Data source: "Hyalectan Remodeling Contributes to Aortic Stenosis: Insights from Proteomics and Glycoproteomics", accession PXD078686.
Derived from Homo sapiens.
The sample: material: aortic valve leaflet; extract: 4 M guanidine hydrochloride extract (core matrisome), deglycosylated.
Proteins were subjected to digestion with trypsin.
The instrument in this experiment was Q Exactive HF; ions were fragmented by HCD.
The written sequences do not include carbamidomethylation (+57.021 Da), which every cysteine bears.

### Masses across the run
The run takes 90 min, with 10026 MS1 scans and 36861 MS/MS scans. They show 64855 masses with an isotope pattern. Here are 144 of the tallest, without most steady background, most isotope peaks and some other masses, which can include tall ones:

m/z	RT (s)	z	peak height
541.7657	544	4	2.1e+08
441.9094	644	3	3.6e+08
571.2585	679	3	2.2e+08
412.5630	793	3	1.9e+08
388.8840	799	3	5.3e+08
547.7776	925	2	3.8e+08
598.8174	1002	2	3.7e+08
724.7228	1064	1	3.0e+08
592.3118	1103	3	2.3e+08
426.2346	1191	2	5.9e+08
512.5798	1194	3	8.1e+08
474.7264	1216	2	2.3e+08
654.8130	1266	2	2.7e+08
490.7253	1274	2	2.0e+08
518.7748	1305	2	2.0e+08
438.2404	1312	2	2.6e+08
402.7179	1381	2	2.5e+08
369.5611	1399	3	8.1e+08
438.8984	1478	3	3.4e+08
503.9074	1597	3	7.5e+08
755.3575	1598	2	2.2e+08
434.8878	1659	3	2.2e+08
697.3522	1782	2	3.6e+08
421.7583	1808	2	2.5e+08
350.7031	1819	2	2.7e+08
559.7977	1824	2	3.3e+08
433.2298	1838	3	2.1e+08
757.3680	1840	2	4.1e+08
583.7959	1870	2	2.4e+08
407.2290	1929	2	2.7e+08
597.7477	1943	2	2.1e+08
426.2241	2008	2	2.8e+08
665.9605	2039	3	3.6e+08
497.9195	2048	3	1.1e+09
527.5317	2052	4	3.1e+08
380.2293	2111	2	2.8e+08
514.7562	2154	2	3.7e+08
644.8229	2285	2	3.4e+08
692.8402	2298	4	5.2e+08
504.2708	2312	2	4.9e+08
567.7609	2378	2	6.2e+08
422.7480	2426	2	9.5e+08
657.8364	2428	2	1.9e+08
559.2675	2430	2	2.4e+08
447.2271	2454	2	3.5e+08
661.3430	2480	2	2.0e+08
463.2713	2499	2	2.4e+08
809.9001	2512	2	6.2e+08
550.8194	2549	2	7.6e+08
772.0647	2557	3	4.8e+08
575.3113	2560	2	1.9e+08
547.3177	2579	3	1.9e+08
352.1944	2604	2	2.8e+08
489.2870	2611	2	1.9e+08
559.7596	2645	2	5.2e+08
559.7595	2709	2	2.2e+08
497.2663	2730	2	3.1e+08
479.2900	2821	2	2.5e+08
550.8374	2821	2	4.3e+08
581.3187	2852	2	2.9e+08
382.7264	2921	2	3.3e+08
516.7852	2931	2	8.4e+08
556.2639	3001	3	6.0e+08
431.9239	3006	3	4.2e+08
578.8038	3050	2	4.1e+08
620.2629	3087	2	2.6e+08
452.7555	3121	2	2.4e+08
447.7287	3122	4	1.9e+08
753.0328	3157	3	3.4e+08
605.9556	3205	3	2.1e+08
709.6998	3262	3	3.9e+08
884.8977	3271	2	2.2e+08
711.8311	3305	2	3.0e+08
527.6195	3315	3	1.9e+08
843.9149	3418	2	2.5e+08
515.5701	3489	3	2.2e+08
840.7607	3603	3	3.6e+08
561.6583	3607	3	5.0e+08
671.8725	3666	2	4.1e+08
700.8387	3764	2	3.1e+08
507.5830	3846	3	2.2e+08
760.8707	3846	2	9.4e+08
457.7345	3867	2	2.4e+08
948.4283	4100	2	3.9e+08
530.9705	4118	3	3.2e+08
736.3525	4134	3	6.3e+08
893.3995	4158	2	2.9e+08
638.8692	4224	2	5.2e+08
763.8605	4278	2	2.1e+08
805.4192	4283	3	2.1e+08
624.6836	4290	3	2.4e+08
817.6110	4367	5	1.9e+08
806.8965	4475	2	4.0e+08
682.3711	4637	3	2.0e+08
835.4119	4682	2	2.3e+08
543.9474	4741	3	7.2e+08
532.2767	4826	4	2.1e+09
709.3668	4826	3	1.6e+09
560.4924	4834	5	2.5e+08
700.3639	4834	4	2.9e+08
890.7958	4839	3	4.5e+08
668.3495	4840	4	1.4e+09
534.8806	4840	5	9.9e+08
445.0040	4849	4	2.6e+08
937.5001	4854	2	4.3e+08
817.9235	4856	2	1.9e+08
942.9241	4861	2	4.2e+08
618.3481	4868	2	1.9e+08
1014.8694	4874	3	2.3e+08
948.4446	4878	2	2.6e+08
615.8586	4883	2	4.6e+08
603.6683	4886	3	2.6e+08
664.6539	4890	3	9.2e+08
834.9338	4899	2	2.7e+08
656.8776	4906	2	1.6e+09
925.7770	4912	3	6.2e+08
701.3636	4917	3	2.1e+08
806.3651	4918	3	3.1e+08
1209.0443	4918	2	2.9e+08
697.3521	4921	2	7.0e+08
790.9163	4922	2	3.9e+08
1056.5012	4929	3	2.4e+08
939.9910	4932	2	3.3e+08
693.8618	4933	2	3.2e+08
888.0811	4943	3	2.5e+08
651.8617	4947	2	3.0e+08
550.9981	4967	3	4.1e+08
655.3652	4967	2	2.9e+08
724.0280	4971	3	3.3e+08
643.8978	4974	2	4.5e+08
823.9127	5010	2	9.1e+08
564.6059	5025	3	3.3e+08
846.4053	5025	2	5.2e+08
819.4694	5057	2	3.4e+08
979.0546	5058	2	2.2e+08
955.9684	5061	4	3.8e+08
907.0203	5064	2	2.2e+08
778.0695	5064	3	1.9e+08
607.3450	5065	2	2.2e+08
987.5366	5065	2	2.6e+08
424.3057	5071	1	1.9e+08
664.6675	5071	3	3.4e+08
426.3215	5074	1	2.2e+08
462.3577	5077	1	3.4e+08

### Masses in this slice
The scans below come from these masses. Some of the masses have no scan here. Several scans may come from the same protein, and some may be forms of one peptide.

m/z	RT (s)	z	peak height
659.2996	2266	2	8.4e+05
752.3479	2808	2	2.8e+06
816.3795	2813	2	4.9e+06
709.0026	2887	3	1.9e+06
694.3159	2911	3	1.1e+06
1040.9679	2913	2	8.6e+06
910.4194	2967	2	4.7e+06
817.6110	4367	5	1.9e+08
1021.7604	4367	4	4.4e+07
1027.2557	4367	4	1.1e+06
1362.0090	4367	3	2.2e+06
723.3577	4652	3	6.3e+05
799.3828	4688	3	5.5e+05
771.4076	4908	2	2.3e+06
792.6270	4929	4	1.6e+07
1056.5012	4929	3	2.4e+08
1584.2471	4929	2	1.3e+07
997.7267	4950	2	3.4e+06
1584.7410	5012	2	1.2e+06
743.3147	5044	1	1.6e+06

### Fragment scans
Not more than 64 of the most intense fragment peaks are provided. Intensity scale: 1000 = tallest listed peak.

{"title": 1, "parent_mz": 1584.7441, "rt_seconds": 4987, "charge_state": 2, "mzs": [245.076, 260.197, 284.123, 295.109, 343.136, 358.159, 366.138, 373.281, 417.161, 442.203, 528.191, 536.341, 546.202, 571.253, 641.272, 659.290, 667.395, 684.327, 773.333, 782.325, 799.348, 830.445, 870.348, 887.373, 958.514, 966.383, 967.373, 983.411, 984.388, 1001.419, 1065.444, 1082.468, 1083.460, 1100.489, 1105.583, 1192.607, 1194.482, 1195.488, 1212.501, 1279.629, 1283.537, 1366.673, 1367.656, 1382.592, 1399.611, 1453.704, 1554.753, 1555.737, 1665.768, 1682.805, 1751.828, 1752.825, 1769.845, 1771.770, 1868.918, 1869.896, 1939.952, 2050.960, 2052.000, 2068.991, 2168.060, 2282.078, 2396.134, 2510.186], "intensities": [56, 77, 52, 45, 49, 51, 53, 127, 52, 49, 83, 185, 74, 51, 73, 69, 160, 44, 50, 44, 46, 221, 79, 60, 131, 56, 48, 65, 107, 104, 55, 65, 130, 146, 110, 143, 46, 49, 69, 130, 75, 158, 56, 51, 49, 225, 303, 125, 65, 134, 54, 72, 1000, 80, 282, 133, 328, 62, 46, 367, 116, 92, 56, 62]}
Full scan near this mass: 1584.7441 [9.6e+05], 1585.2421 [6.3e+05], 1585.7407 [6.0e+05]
Peptide call: N(deam)SVDELNNNVEAVSQTSSSSFQYMYLLK (prob. 0.95)
Protein: Fibrinogen beta chain (FGB, P02675)
What each peak is: 260.197 y2, 373.281 y3, 536.341 y4, 667.395 y5, 830.445 y6, 958.514 y7, 1105.583 y8, 1192.607 y9, 1279.629 y10, 1366.673 y11, 1453.704 y12, 1554.753 y13, 1682.805 y14, 1769.845 y15, 1868.918 y16, 1939.952 y17, 2068.991 y18, 2168.060 y19, 2282.078 y20, 2396.134 y21, 2510.186 y22, 417.161 b4, 546.202 b5, 659.290 b6, 773.333 b7, 887.373 b8, 1001.419 b9, 1100.489 b10, 1665.768 y14-NH3, 1751.828 y15-H2O, 1752.825 y15-NH3, 2050.960 y18-H2O, 1367.656 y24-H2O++, 284.123 b3-H2O, 528.191 b5-H2O, 641.272 b6-H2O, 870.348 b8-NH3, 983.411 b9-H2O, 984.388 b9-NH3, 1082.468 b10-H2O, 1083.460 b10-NH3, 1212.501 b11-NH3, 1283.537 b12-NH3, 1382.592 b13-NH3, 245.076 internal DE, 295.109 internal YM, 343.136 internal NNN, 358.159 internal DEL, 442.203 internal NNNV

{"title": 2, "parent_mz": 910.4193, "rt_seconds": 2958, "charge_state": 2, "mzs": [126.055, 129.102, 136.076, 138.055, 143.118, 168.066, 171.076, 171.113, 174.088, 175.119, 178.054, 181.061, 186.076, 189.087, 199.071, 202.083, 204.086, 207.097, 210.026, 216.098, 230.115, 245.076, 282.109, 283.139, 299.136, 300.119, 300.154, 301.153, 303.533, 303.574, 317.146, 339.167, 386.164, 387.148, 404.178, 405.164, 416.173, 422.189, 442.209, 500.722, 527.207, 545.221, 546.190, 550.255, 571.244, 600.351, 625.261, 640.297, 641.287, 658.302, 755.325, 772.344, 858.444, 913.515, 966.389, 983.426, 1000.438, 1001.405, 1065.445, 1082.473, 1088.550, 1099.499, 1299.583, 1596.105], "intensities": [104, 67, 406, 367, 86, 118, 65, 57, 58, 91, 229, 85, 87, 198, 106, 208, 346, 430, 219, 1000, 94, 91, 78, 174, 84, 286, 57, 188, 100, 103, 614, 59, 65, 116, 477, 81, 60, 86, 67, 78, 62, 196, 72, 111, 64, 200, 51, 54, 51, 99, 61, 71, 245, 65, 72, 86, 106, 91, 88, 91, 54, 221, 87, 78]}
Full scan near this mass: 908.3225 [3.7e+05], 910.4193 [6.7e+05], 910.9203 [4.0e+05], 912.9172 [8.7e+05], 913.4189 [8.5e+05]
Peptide call: NSVDELNNNVEAVSQTS (prob. 0.99)
Protein: Fibrinogen beta chain (FGB, P02675)
What each peak is: 207.097 y2, 422.189 y4, 202.083 b2, 301.153 b3, 416.173 b4, 545.221 b5, 658.302 b6, 772.344 b7, 1000.438 b9, 1099.499 b10, 1299.583 b12, 189.087 y2-H2O, 317.146 y3-H2O, 404.178 y4-H2O, 405.164 y4-NH3, 283.139 b3-H2O, 527.207 b5-H2O, 640.297 b6-H2O, 641.287 b6-NH3, 755.325 b7-NH3, 983.426 b9-NH3, 1082.473 b10-NH3, 174.088 a2, 300.154 internal VEA, 442.209 internal NNNV

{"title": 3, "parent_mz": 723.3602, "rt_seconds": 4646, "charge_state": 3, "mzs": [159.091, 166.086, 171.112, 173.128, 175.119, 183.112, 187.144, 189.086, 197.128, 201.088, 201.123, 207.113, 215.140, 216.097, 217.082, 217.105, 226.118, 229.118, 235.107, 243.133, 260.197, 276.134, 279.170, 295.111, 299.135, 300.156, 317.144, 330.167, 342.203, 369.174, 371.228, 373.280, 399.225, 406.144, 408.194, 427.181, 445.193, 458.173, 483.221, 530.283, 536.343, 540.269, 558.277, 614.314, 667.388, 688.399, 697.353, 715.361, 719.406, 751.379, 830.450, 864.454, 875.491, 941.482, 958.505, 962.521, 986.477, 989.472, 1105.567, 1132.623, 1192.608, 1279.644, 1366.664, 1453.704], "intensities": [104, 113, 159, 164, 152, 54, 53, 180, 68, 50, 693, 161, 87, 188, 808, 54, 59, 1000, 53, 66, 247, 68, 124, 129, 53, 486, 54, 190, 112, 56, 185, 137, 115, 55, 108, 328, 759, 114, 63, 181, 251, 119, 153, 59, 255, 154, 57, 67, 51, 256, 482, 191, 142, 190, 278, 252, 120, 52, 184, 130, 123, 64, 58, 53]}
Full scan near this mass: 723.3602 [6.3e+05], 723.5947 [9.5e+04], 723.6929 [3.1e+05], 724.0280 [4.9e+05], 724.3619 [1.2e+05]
Relative to scan 1, the neutral mass is about 1000.41 Da lighter. Recurring here: that scan's y5, y6, y7, y8, y9, y10, y11 and y12.
Peptide call: VEAVSQTSSSSFQYMYLLK (prob. 0.99)
Protein: Fibrinogen beta chain (FGB, P02675)
What each peak is: 260.197 y2, 373.280 y3, 187.144 y3++, 536.343 y4, 667.388 y5, 830.450 y6, 958.505 y7, 1105.567 y8, 1192.608 y9, 1279.644 y10, 1366.664 y11, 1453.704 y12, 229.118 b2, 300.156 b3, 399.225 b4, 614.314 b6, 715.361 b7, 941.482 y7-NH3, 697.353 b7-H2O, 201.123 a2, 371.228 a4, 171.112 internal AV, 189.086 internal TS, 201.088 internal EA, 207.113 internal SF-CO, 216.097 internal SQ, 235.107 internal SF, 276.134 internal FQ, 295.111 internal YM, 299.135 internal SQT-H2O, 317.144 internal SQT, 408.194 internal MYL, 458.173 internal YMY

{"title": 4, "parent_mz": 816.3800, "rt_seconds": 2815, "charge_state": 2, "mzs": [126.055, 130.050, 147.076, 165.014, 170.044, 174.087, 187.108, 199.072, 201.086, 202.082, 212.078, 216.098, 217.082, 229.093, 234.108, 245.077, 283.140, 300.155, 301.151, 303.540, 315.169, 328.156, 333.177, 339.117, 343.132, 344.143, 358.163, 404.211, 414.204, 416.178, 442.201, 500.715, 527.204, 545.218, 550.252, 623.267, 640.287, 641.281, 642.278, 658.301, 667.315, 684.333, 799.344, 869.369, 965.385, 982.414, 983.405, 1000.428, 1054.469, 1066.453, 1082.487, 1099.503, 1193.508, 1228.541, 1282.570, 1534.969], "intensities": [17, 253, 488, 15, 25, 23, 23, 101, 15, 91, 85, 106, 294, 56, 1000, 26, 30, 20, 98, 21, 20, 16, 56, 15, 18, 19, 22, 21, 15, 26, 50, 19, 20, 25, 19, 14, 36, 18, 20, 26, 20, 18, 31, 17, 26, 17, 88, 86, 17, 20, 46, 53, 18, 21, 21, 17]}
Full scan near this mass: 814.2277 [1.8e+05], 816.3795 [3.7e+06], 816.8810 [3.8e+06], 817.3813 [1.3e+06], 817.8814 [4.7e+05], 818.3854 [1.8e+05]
Compared with scan 2, this peptide measures about 188.08 Da lighter. Recurring here: scan 2's b2, b3, b4, b5, b6, b9 and b10. Moved by the same mass: that scan's y4 to 234.108 (y2 here).
Peptide call: NSVDELNNNVEAVSQ (prob. 0.99)
Protein: Fibrinogen beta chain (FGB, P02675)
What each peak is: 147.076 y1, 234.108 y2, 333.177 y3, 404.211 y4, 202.082 b2, 301.151 b3, 416.178 b4, 545.218 b5, 658.301 b6, 1000.428 b9, 1099.503 b10, 1228.541 b11, 130.050 y1-NH3, 216.098 y2-H2O, 217.082 y2-NH3, 315.169 y3-H2O, 283.140 b3-H2O, 527.204 b5-H2O, 640.287 b6-H2O, 641.281 b6-NH3, 869.369 b8-NH3, 982.414 b9-H2O, 983.405 b9-NH3, 1082.487 b10-NH3, 1282.570 b12-NH3, 174.087 a2, 187.108 internal SV, 201.086 internal EA, 229.093 internal NN, 245.077 internal DE, 300.155 internal VEA, 344.143 internal VDE, 358.163 internal DEL, 442.201 internal NNNV

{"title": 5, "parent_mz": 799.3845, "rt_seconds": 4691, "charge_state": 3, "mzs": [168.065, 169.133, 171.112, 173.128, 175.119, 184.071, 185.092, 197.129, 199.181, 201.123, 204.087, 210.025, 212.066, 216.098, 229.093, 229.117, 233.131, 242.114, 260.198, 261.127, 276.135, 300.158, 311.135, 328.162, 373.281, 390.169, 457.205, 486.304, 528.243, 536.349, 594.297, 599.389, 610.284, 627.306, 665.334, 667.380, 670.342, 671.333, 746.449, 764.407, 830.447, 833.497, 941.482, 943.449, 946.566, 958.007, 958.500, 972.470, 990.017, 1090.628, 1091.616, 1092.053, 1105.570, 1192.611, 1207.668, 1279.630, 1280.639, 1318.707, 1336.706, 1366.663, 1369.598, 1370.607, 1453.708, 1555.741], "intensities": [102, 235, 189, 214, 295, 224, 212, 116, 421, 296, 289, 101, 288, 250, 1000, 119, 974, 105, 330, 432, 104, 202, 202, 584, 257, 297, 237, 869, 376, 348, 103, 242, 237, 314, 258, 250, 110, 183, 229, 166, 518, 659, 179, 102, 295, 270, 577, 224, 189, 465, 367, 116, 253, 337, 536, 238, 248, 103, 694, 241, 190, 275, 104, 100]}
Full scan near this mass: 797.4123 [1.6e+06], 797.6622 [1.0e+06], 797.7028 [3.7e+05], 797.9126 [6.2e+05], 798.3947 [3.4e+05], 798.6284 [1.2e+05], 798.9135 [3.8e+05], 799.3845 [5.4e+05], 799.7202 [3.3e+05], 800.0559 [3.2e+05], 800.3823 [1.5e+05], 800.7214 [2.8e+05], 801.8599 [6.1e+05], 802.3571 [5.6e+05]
Against scan 3, the neutral mass is about 228.07 Da heavier. Shared peaks include that scan's y5, y6, y7, y8, y9, y10, y11 and y12. Shifted by that mass: that scan's b4 to 627.306 (b6 here), b7 to 943.449 (b9 here).
Peptide call: NNVEAVSQTSSSSFQYMYLLK (prob. 0.99)
Protein: Fibrinogen beta chain (FGB, P02675)
What each peak is: 260.198 y2, 373.281 y3, 536.349 y4, 667.380 y5, 830.447 y6, 958.500 y7, 1105.570 y8, 1192.611 y9, 1279.630 y10, 1366.663 y11, 1453.708 y12, 229.093 b2, 328.162 b3, 457.205 b4, 528.243 b5, 627.306 b6, 943.449 b9, 941.482 y7-NH3, 212.066 b2-NH3, 311.135 b3-NH3, 610.284 b6-NH3, 300.158 internal VEA, 1280.639 y10 isotope

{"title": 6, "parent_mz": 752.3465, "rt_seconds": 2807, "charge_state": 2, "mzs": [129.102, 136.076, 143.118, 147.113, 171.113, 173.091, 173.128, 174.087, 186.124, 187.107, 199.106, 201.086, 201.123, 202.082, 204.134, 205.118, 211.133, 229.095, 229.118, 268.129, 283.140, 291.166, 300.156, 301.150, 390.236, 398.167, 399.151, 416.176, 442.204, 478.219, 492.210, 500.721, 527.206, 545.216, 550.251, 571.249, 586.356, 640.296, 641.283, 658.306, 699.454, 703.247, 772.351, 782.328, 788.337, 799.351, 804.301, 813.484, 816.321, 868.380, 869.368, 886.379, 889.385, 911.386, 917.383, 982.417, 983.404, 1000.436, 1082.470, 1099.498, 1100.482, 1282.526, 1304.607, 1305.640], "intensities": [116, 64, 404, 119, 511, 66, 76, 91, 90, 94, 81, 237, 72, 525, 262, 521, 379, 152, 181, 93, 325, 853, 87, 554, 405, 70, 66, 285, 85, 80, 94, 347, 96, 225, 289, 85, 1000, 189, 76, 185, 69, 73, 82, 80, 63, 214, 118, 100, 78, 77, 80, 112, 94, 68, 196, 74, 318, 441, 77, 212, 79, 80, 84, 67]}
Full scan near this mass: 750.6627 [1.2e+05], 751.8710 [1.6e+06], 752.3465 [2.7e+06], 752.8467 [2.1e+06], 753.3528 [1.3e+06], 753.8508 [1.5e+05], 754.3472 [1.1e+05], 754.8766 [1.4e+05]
Compared with scan 4, the neutral mass is about 128.07 Da lighter. The peaks in common include that scan's b2, b3, b4, b5, b6, b9 and b10.
Peptide call: NSVDELNNNVEAVS (prob. 0.99)
Protein: Fibrinogen beta chain (FGB, P02675)
What each peak is: 205.118 y2, 202.082 b2, 301.150 b3, 416.176 b4, 545.216 b5, 658.306 b6, 772.351 b7, 886.379 b8, 1000.436 b9, 1099.498 b10, 187.107 y2-H2O, 283.140 b3-H2O, 398.167 b4-H2O, 399.151 b4-NH3, 527.206 b5-H2O, 640.296 b6-H2O, 641.283 b6-NH3, 868.380 b8-H2O, 869.368 b8-NH3, 982.417 b9-H2O, 983.404 b9-NH3, 1082.470 b10-NH3, 174.087 a2, 300.156 internal VEA, 442.204 internal NNNV

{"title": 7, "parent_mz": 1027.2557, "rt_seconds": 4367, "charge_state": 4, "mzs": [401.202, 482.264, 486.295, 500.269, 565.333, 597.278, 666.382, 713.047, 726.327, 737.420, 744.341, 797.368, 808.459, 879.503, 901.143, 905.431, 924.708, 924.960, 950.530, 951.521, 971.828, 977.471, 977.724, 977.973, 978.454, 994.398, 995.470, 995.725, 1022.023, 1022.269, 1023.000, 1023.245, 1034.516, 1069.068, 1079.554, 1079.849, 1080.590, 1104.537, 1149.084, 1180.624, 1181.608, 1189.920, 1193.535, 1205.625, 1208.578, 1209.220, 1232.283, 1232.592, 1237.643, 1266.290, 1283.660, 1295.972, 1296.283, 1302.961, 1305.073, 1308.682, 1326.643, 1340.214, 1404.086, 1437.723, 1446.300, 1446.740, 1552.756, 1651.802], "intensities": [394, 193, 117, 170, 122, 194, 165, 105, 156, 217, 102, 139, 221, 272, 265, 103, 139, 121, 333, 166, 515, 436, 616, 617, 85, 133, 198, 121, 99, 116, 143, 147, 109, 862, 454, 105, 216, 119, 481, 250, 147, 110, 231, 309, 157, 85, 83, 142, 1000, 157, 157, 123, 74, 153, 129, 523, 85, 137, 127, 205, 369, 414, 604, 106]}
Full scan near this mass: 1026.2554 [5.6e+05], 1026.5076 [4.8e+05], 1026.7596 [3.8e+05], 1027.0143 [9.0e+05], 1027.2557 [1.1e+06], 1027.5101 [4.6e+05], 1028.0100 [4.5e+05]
Peptide call: KAPDAGGCLHADPDLGVLCPTGCQLQEALLQQERPIR plus a sodium ion in place of a proton (+21.982 Da), site not determined (prob. 0.40)
Protein: Fibrinogen beta chain (FGB, P02675), if the peptide is right
What each peak is: 1069.068 y18++, 713.047 y18+++, 1149.084 y19++, 1205.625 y20++, 1283.660 y22++, 1340.214 y23++, 971.828 y25+++, 1079.554 y28+++, 1208.578 y32+++, 1232.283 y33+++, 1302.961 y35+++, 977.471 y35++++, 1326.643 y36+++, 1193.535 b12, 597.278 b12++, 905.431 b18++, 1305.073 b25-NH3++, 1023.000 precursor-NH3++++, 977.724 y35++++ isotope, 977.973 y35++++ 2nd isotope, 1023.245 precursor-NH3++++ isotope

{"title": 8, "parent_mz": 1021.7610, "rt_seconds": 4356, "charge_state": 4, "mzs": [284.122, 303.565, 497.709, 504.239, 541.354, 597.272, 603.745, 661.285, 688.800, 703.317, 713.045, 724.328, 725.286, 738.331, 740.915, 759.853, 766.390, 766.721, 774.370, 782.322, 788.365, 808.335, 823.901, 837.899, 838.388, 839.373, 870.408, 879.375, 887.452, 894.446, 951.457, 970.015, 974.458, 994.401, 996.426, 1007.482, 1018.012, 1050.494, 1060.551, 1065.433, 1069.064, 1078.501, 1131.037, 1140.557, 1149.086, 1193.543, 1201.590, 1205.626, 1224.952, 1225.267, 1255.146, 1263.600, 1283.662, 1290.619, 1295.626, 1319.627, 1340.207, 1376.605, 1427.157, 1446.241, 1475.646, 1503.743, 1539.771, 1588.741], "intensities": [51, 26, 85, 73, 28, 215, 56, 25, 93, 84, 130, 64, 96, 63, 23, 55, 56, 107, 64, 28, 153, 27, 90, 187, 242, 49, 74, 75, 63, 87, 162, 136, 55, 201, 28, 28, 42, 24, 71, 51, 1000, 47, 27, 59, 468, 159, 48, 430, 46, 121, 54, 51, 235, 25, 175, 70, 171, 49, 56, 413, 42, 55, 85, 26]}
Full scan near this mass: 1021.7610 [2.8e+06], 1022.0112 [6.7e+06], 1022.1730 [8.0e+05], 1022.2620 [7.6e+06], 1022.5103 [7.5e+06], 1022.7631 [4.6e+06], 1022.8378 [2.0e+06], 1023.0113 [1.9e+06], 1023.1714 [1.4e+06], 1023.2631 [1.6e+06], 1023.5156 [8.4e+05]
Peptide call: KAPDAGGCLHADPDLGVLCPTGCQLQEALLQQERPIR (prob. 0.90)
Protein: Fibrinogen beta chain (FGB, P02675)
What each peak is: 541.354 y4, 740.915 y12++, 970.015 y16++, 1069.064 y18++, 713.045 y18+++, 1149.086 y19++, 766.390 y19+++, 1205.626 y20++, 1255.146 y21++, 1283.662 y22++, 1340.207 y23++, 1446.241 y25++, 1503.743 y26++, 1224.952 y33+++, 1295.626 y35+++, 870.408 b9, 1007.482 b10, 504.239 b10++, 1078.501 b11, 1193.543 b12, 597.272 b12++, 703.317 b14++, 759.853 b15++, 788.365 b16++, 837.899 b17++, 894.446 b18++, 974.458 b19++, 1060.551 y18-NH3++, 1140.557 y19-NH3++, 284.122 internal APD, 766.721 y19+++ isotope

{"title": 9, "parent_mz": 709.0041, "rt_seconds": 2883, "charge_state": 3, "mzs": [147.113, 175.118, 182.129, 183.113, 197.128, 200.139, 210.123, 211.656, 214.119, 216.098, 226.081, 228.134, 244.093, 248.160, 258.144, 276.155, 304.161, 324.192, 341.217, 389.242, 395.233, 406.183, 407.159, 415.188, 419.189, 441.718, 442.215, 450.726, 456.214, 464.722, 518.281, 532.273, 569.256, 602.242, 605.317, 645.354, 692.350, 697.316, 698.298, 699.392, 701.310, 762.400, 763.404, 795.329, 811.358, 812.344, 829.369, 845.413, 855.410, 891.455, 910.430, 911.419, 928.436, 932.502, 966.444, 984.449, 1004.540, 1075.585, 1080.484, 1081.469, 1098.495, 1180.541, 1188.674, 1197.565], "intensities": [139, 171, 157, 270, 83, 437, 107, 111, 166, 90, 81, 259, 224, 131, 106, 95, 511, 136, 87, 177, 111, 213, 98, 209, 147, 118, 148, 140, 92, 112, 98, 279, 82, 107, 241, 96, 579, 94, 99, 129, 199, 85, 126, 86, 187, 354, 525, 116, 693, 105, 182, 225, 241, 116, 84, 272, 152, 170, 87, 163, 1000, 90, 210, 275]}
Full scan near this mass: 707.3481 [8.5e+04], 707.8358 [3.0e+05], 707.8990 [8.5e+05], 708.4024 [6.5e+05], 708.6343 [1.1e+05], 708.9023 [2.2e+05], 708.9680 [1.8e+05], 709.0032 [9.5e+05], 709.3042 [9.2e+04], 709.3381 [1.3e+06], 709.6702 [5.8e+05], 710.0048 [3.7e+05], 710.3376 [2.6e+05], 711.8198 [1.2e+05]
Peptide call: QVKDN(deam)ENVVNEYSSELEK (prob. 0.85)
Protein: Fibrinogen beta chain (FGB, P02675)
What each peak is: 147.113 y1, 276.155 y2, 389.242 y3, 518.281 y4, 605.317 y5, 692.350 y6, 855.410 y7, 984.449 y8, 1098.495 y9, 1197.565 y10, 228.134 b2, 829.369 b7, 415.188 b7++, 928.436 b8, 464.722 b8++, 258.144 y2-H2O, 966.444 y8-H2O, 1080.484 y9-H2O, 1081.469 y9-NH3, 1180.541 y10-NH3, 210.123 b2-H2O, 569.256 b5-NH3, 697.316 b6-H2O, 698.298 b6-NH3, 811.358 b7-H2O, 812.344 b7-NH3, 406.183 b7-H2O++, 910.430 b8-H2O, 911.419 b8-NH3, 456.214 b8-NH3++, 200.139 a2, 214.119 internal NV, 216.098 internal EN-CO, 226.081 internal EN-H2O, 244.093 internal EN, 407.159 internal NEY

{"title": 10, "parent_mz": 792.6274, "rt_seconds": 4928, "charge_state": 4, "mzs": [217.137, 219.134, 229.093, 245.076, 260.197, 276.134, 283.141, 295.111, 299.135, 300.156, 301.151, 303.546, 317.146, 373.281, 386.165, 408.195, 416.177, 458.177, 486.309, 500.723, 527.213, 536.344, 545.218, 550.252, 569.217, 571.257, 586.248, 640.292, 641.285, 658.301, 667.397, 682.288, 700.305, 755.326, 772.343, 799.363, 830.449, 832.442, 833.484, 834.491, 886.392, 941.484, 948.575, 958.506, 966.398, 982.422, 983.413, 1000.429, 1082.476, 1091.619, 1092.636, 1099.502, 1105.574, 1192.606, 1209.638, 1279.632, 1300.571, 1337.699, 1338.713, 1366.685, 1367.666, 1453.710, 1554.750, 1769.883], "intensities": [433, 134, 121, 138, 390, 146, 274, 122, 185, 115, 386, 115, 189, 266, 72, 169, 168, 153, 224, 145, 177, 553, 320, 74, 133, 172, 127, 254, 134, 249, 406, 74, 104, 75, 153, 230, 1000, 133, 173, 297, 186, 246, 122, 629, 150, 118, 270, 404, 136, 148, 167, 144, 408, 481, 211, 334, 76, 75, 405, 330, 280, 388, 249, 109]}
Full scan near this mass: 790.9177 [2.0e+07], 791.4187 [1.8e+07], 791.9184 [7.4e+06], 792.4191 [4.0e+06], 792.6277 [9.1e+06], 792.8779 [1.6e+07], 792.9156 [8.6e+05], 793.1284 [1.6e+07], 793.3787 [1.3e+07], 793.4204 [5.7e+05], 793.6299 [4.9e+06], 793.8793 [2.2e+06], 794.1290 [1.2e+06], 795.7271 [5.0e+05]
Against scan 1, this peptide measures about 0.99 Da lighter. Recurring here: scan 1's y4, y6, y7, y8, y9, y10, y12 and y13. Moved by the same mass: scan 1's b4 to 416.177, b5 to 545.218, b6 to 658.301, b7 to 772.343, b8 to 886.392.
Peptide call: NSVDELNNNVEAVSQTSSSSFQYMYLLK (prob. 0.99)
Protein: Fibrinogen beta chain (FGB, P02675)
What each peak is: 260.197 y2, 373.281 y3, 536.344 y4, 830.449 y6, 958.506 y7, 1105.574 y8, 1192.606 y9, 1279.632 y10, 1453.710 y12, 1554.750 y13, 301.151 b3, 416.177 b4, 545.218 b5, 658.301 b6, 772.343 b7, 886.392 b8, 1000.429 b9, 1099.502 b10, 941.484 y7-NH3, 1367.666 y24-H2O++, 283.141 b3-H2O, 527.213 b5-H2O, 640.292 b6-H2O, 755.326 b7-NH3, 982.422 b9-H2O, 983.413 b9-NH3, 1082.476 b10-NH3, 229.093 internal NN, 245.076 internal DE, 276.134 internal FQ, 295.111 internal YM, 299.135 internal SQT-H2O, 300.156 internal VEA, 317.146 internal SQT, 408.195 internal MYL, 458.177 internal YMY, 571.257 internal YMYL

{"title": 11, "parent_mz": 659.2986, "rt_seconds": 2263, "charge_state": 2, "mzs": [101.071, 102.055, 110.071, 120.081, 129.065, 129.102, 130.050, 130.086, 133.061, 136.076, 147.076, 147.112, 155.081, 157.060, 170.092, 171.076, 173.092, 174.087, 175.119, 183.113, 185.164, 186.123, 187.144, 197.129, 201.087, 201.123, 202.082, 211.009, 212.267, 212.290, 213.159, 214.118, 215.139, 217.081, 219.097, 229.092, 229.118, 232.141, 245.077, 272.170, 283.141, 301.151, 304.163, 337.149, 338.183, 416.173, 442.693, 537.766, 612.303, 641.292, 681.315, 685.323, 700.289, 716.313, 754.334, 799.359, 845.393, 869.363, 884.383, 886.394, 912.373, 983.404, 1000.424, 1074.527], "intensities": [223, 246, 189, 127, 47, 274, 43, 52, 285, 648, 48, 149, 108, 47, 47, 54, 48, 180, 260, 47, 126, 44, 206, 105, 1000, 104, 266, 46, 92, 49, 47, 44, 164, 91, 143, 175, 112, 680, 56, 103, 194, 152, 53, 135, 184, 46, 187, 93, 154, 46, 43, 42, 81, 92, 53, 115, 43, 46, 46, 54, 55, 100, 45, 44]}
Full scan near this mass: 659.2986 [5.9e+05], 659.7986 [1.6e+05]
Relative to scan 6, the neutral mass is about 186.10 Da lighter. The peaks in common include that scan's b2, b3, b4, b8 and b9.
Peptide call: NSVDELNNNVEA (prob. 0.99)
Protein: Fibrinogen beta chain (FGB, P02675)
What each peak is: 219.097 y2, 202.082 b2, 301.151 b3, 416.173 b4, 886.394 b8, 1000.424 b9, 201.087 y2-H2O, 283.141 b3-H2O, 754.334 b7-H2O, 869.363 b8-NH3, 983.404 b9-NH3, 174.087 a2, 102.055 imm. E

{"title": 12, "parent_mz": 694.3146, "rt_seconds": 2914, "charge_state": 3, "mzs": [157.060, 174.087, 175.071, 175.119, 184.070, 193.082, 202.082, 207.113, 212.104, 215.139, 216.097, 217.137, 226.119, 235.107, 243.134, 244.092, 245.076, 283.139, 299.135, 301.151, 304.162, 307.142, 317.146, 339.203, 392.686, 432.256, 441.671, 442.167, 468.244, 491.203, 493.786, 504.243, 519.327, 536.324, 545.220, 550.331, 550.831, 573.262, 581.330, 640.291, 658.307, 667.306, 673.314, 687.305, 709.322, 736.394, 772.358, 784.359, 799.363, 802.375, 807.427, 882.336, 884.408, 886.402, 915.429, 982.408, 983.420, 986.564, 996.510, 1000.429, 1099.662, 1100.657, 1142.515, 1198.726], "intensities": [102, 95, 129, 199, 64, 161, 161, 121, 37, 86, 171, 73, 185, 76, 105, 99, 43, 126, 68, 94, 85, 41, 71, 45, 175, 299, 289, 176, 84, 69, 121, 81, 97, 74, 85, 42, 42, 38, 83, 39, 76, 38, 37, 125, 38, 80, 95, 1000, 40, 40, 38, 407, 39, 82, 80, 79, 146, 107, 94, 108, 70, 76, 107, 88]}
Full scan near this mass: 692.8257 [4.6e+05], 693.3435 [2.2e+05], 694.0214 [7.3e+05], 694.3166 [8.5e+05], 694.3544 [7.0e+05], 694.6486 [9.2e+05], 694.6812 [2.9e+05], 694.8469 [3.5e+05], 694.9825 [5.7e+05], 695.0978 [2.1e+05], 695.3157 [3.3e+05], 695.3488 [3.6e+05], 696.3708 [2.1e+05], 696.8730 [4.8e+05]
Compared with scan 2, this peptide measures about 261.10 Da heavier. Shared peaks include scan 2's b2, b3, b5, b6, b7 and b9.
Peptide call: NSVDELNNNVEAVSQTSSSS (prob. 0.90)
Protein: Fibrinogen beta chain (FGB, P02675)
What each peak is: 193.082 y2, 202.082 b2, 301.151 b3, 545.220 b5, 658.307 b6, 772.358 b7, 886.402 b8, 1000.429 b9, 175.071 y2-H2O, 184.070 b2-H2O, 283.139 b3-H2O, 640.291 b6-H2O, 982.408 b9-H2O, 983.420 b9-NH3, 174.087 a2, 299.135 internal SQT-H2O, 317.146 internal SQT

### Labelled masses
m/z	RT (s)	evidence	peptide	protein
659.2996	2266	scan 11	NSVDELNNNVEA	FGB
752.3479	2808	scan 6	NSVDELNNNVEAVS	FGB
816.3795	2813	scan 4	NSVDELNNNVEAVSQ	FGB
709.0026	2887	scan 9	QVKDN(deam)ENVVNEYSSELEK	FGB
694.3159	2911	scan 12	NSVDELNNNVEAVSQTSSSS	FGB
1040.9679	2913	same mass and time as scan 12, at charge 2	NSVDELNNNVEAVSQTSSSS	FGB
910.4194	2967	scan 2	NSVDELNNNVEAVSQTS	FGB
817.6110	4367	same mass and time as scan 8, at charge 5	KAPDAGGCLHADPDLGVLCPTGCQLQEALLQQERPIR	FGB
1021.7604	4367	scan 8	KAPDAGGCLHADPDLGVLCPTGCQLQEALLQQERPIR	FGB
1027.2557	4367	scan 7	KAPDAGGCLHADPDLGVLCPTGCQLQEALLQQERPIR and a sodium ion in place of a proton (+21.982 Da), position not fixed by the fragments (only a guess)	FGB, if the peptide is right
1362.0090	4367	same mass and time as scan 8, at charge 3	KAPDAGGCLHADPDLGVLCPTGCQLQEALLQQERPIR	FGB
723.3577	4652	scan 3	VEAVSQTSSSSFQYMYLLK	FGB
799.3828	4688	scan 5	NNVEAVSQTSSSSFQYMYLLK	FGB
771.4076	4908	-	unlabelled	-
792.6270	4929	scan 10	NSVDELNNNVEAVSQTSSSSFQYMYLLK	FGB
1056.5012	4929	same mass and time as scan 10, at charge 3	NSVDELNNNVEAVSQTSSSSFQYMYLLK	FGB
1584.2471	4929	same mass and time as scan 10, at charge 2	NSVDELNNNVEAVSQTSSSSFQYMYLLK	FGB
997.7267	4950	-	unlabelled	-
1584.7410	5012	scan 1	N(deam)SVDELNNNVEAVSQTSSSSFQYMYLLK	FGB
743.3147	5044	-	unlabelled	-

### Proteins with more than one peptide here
- Scans 1, 2, 3, 4, 5, 6, 8, 9, 10, 11 and 12: 10 peptides of Fibrinogen beta chain (FGB, P02675). These scans cover residues 88-152 and 161-178 of its 491 residues. Scan 7 may belong here too.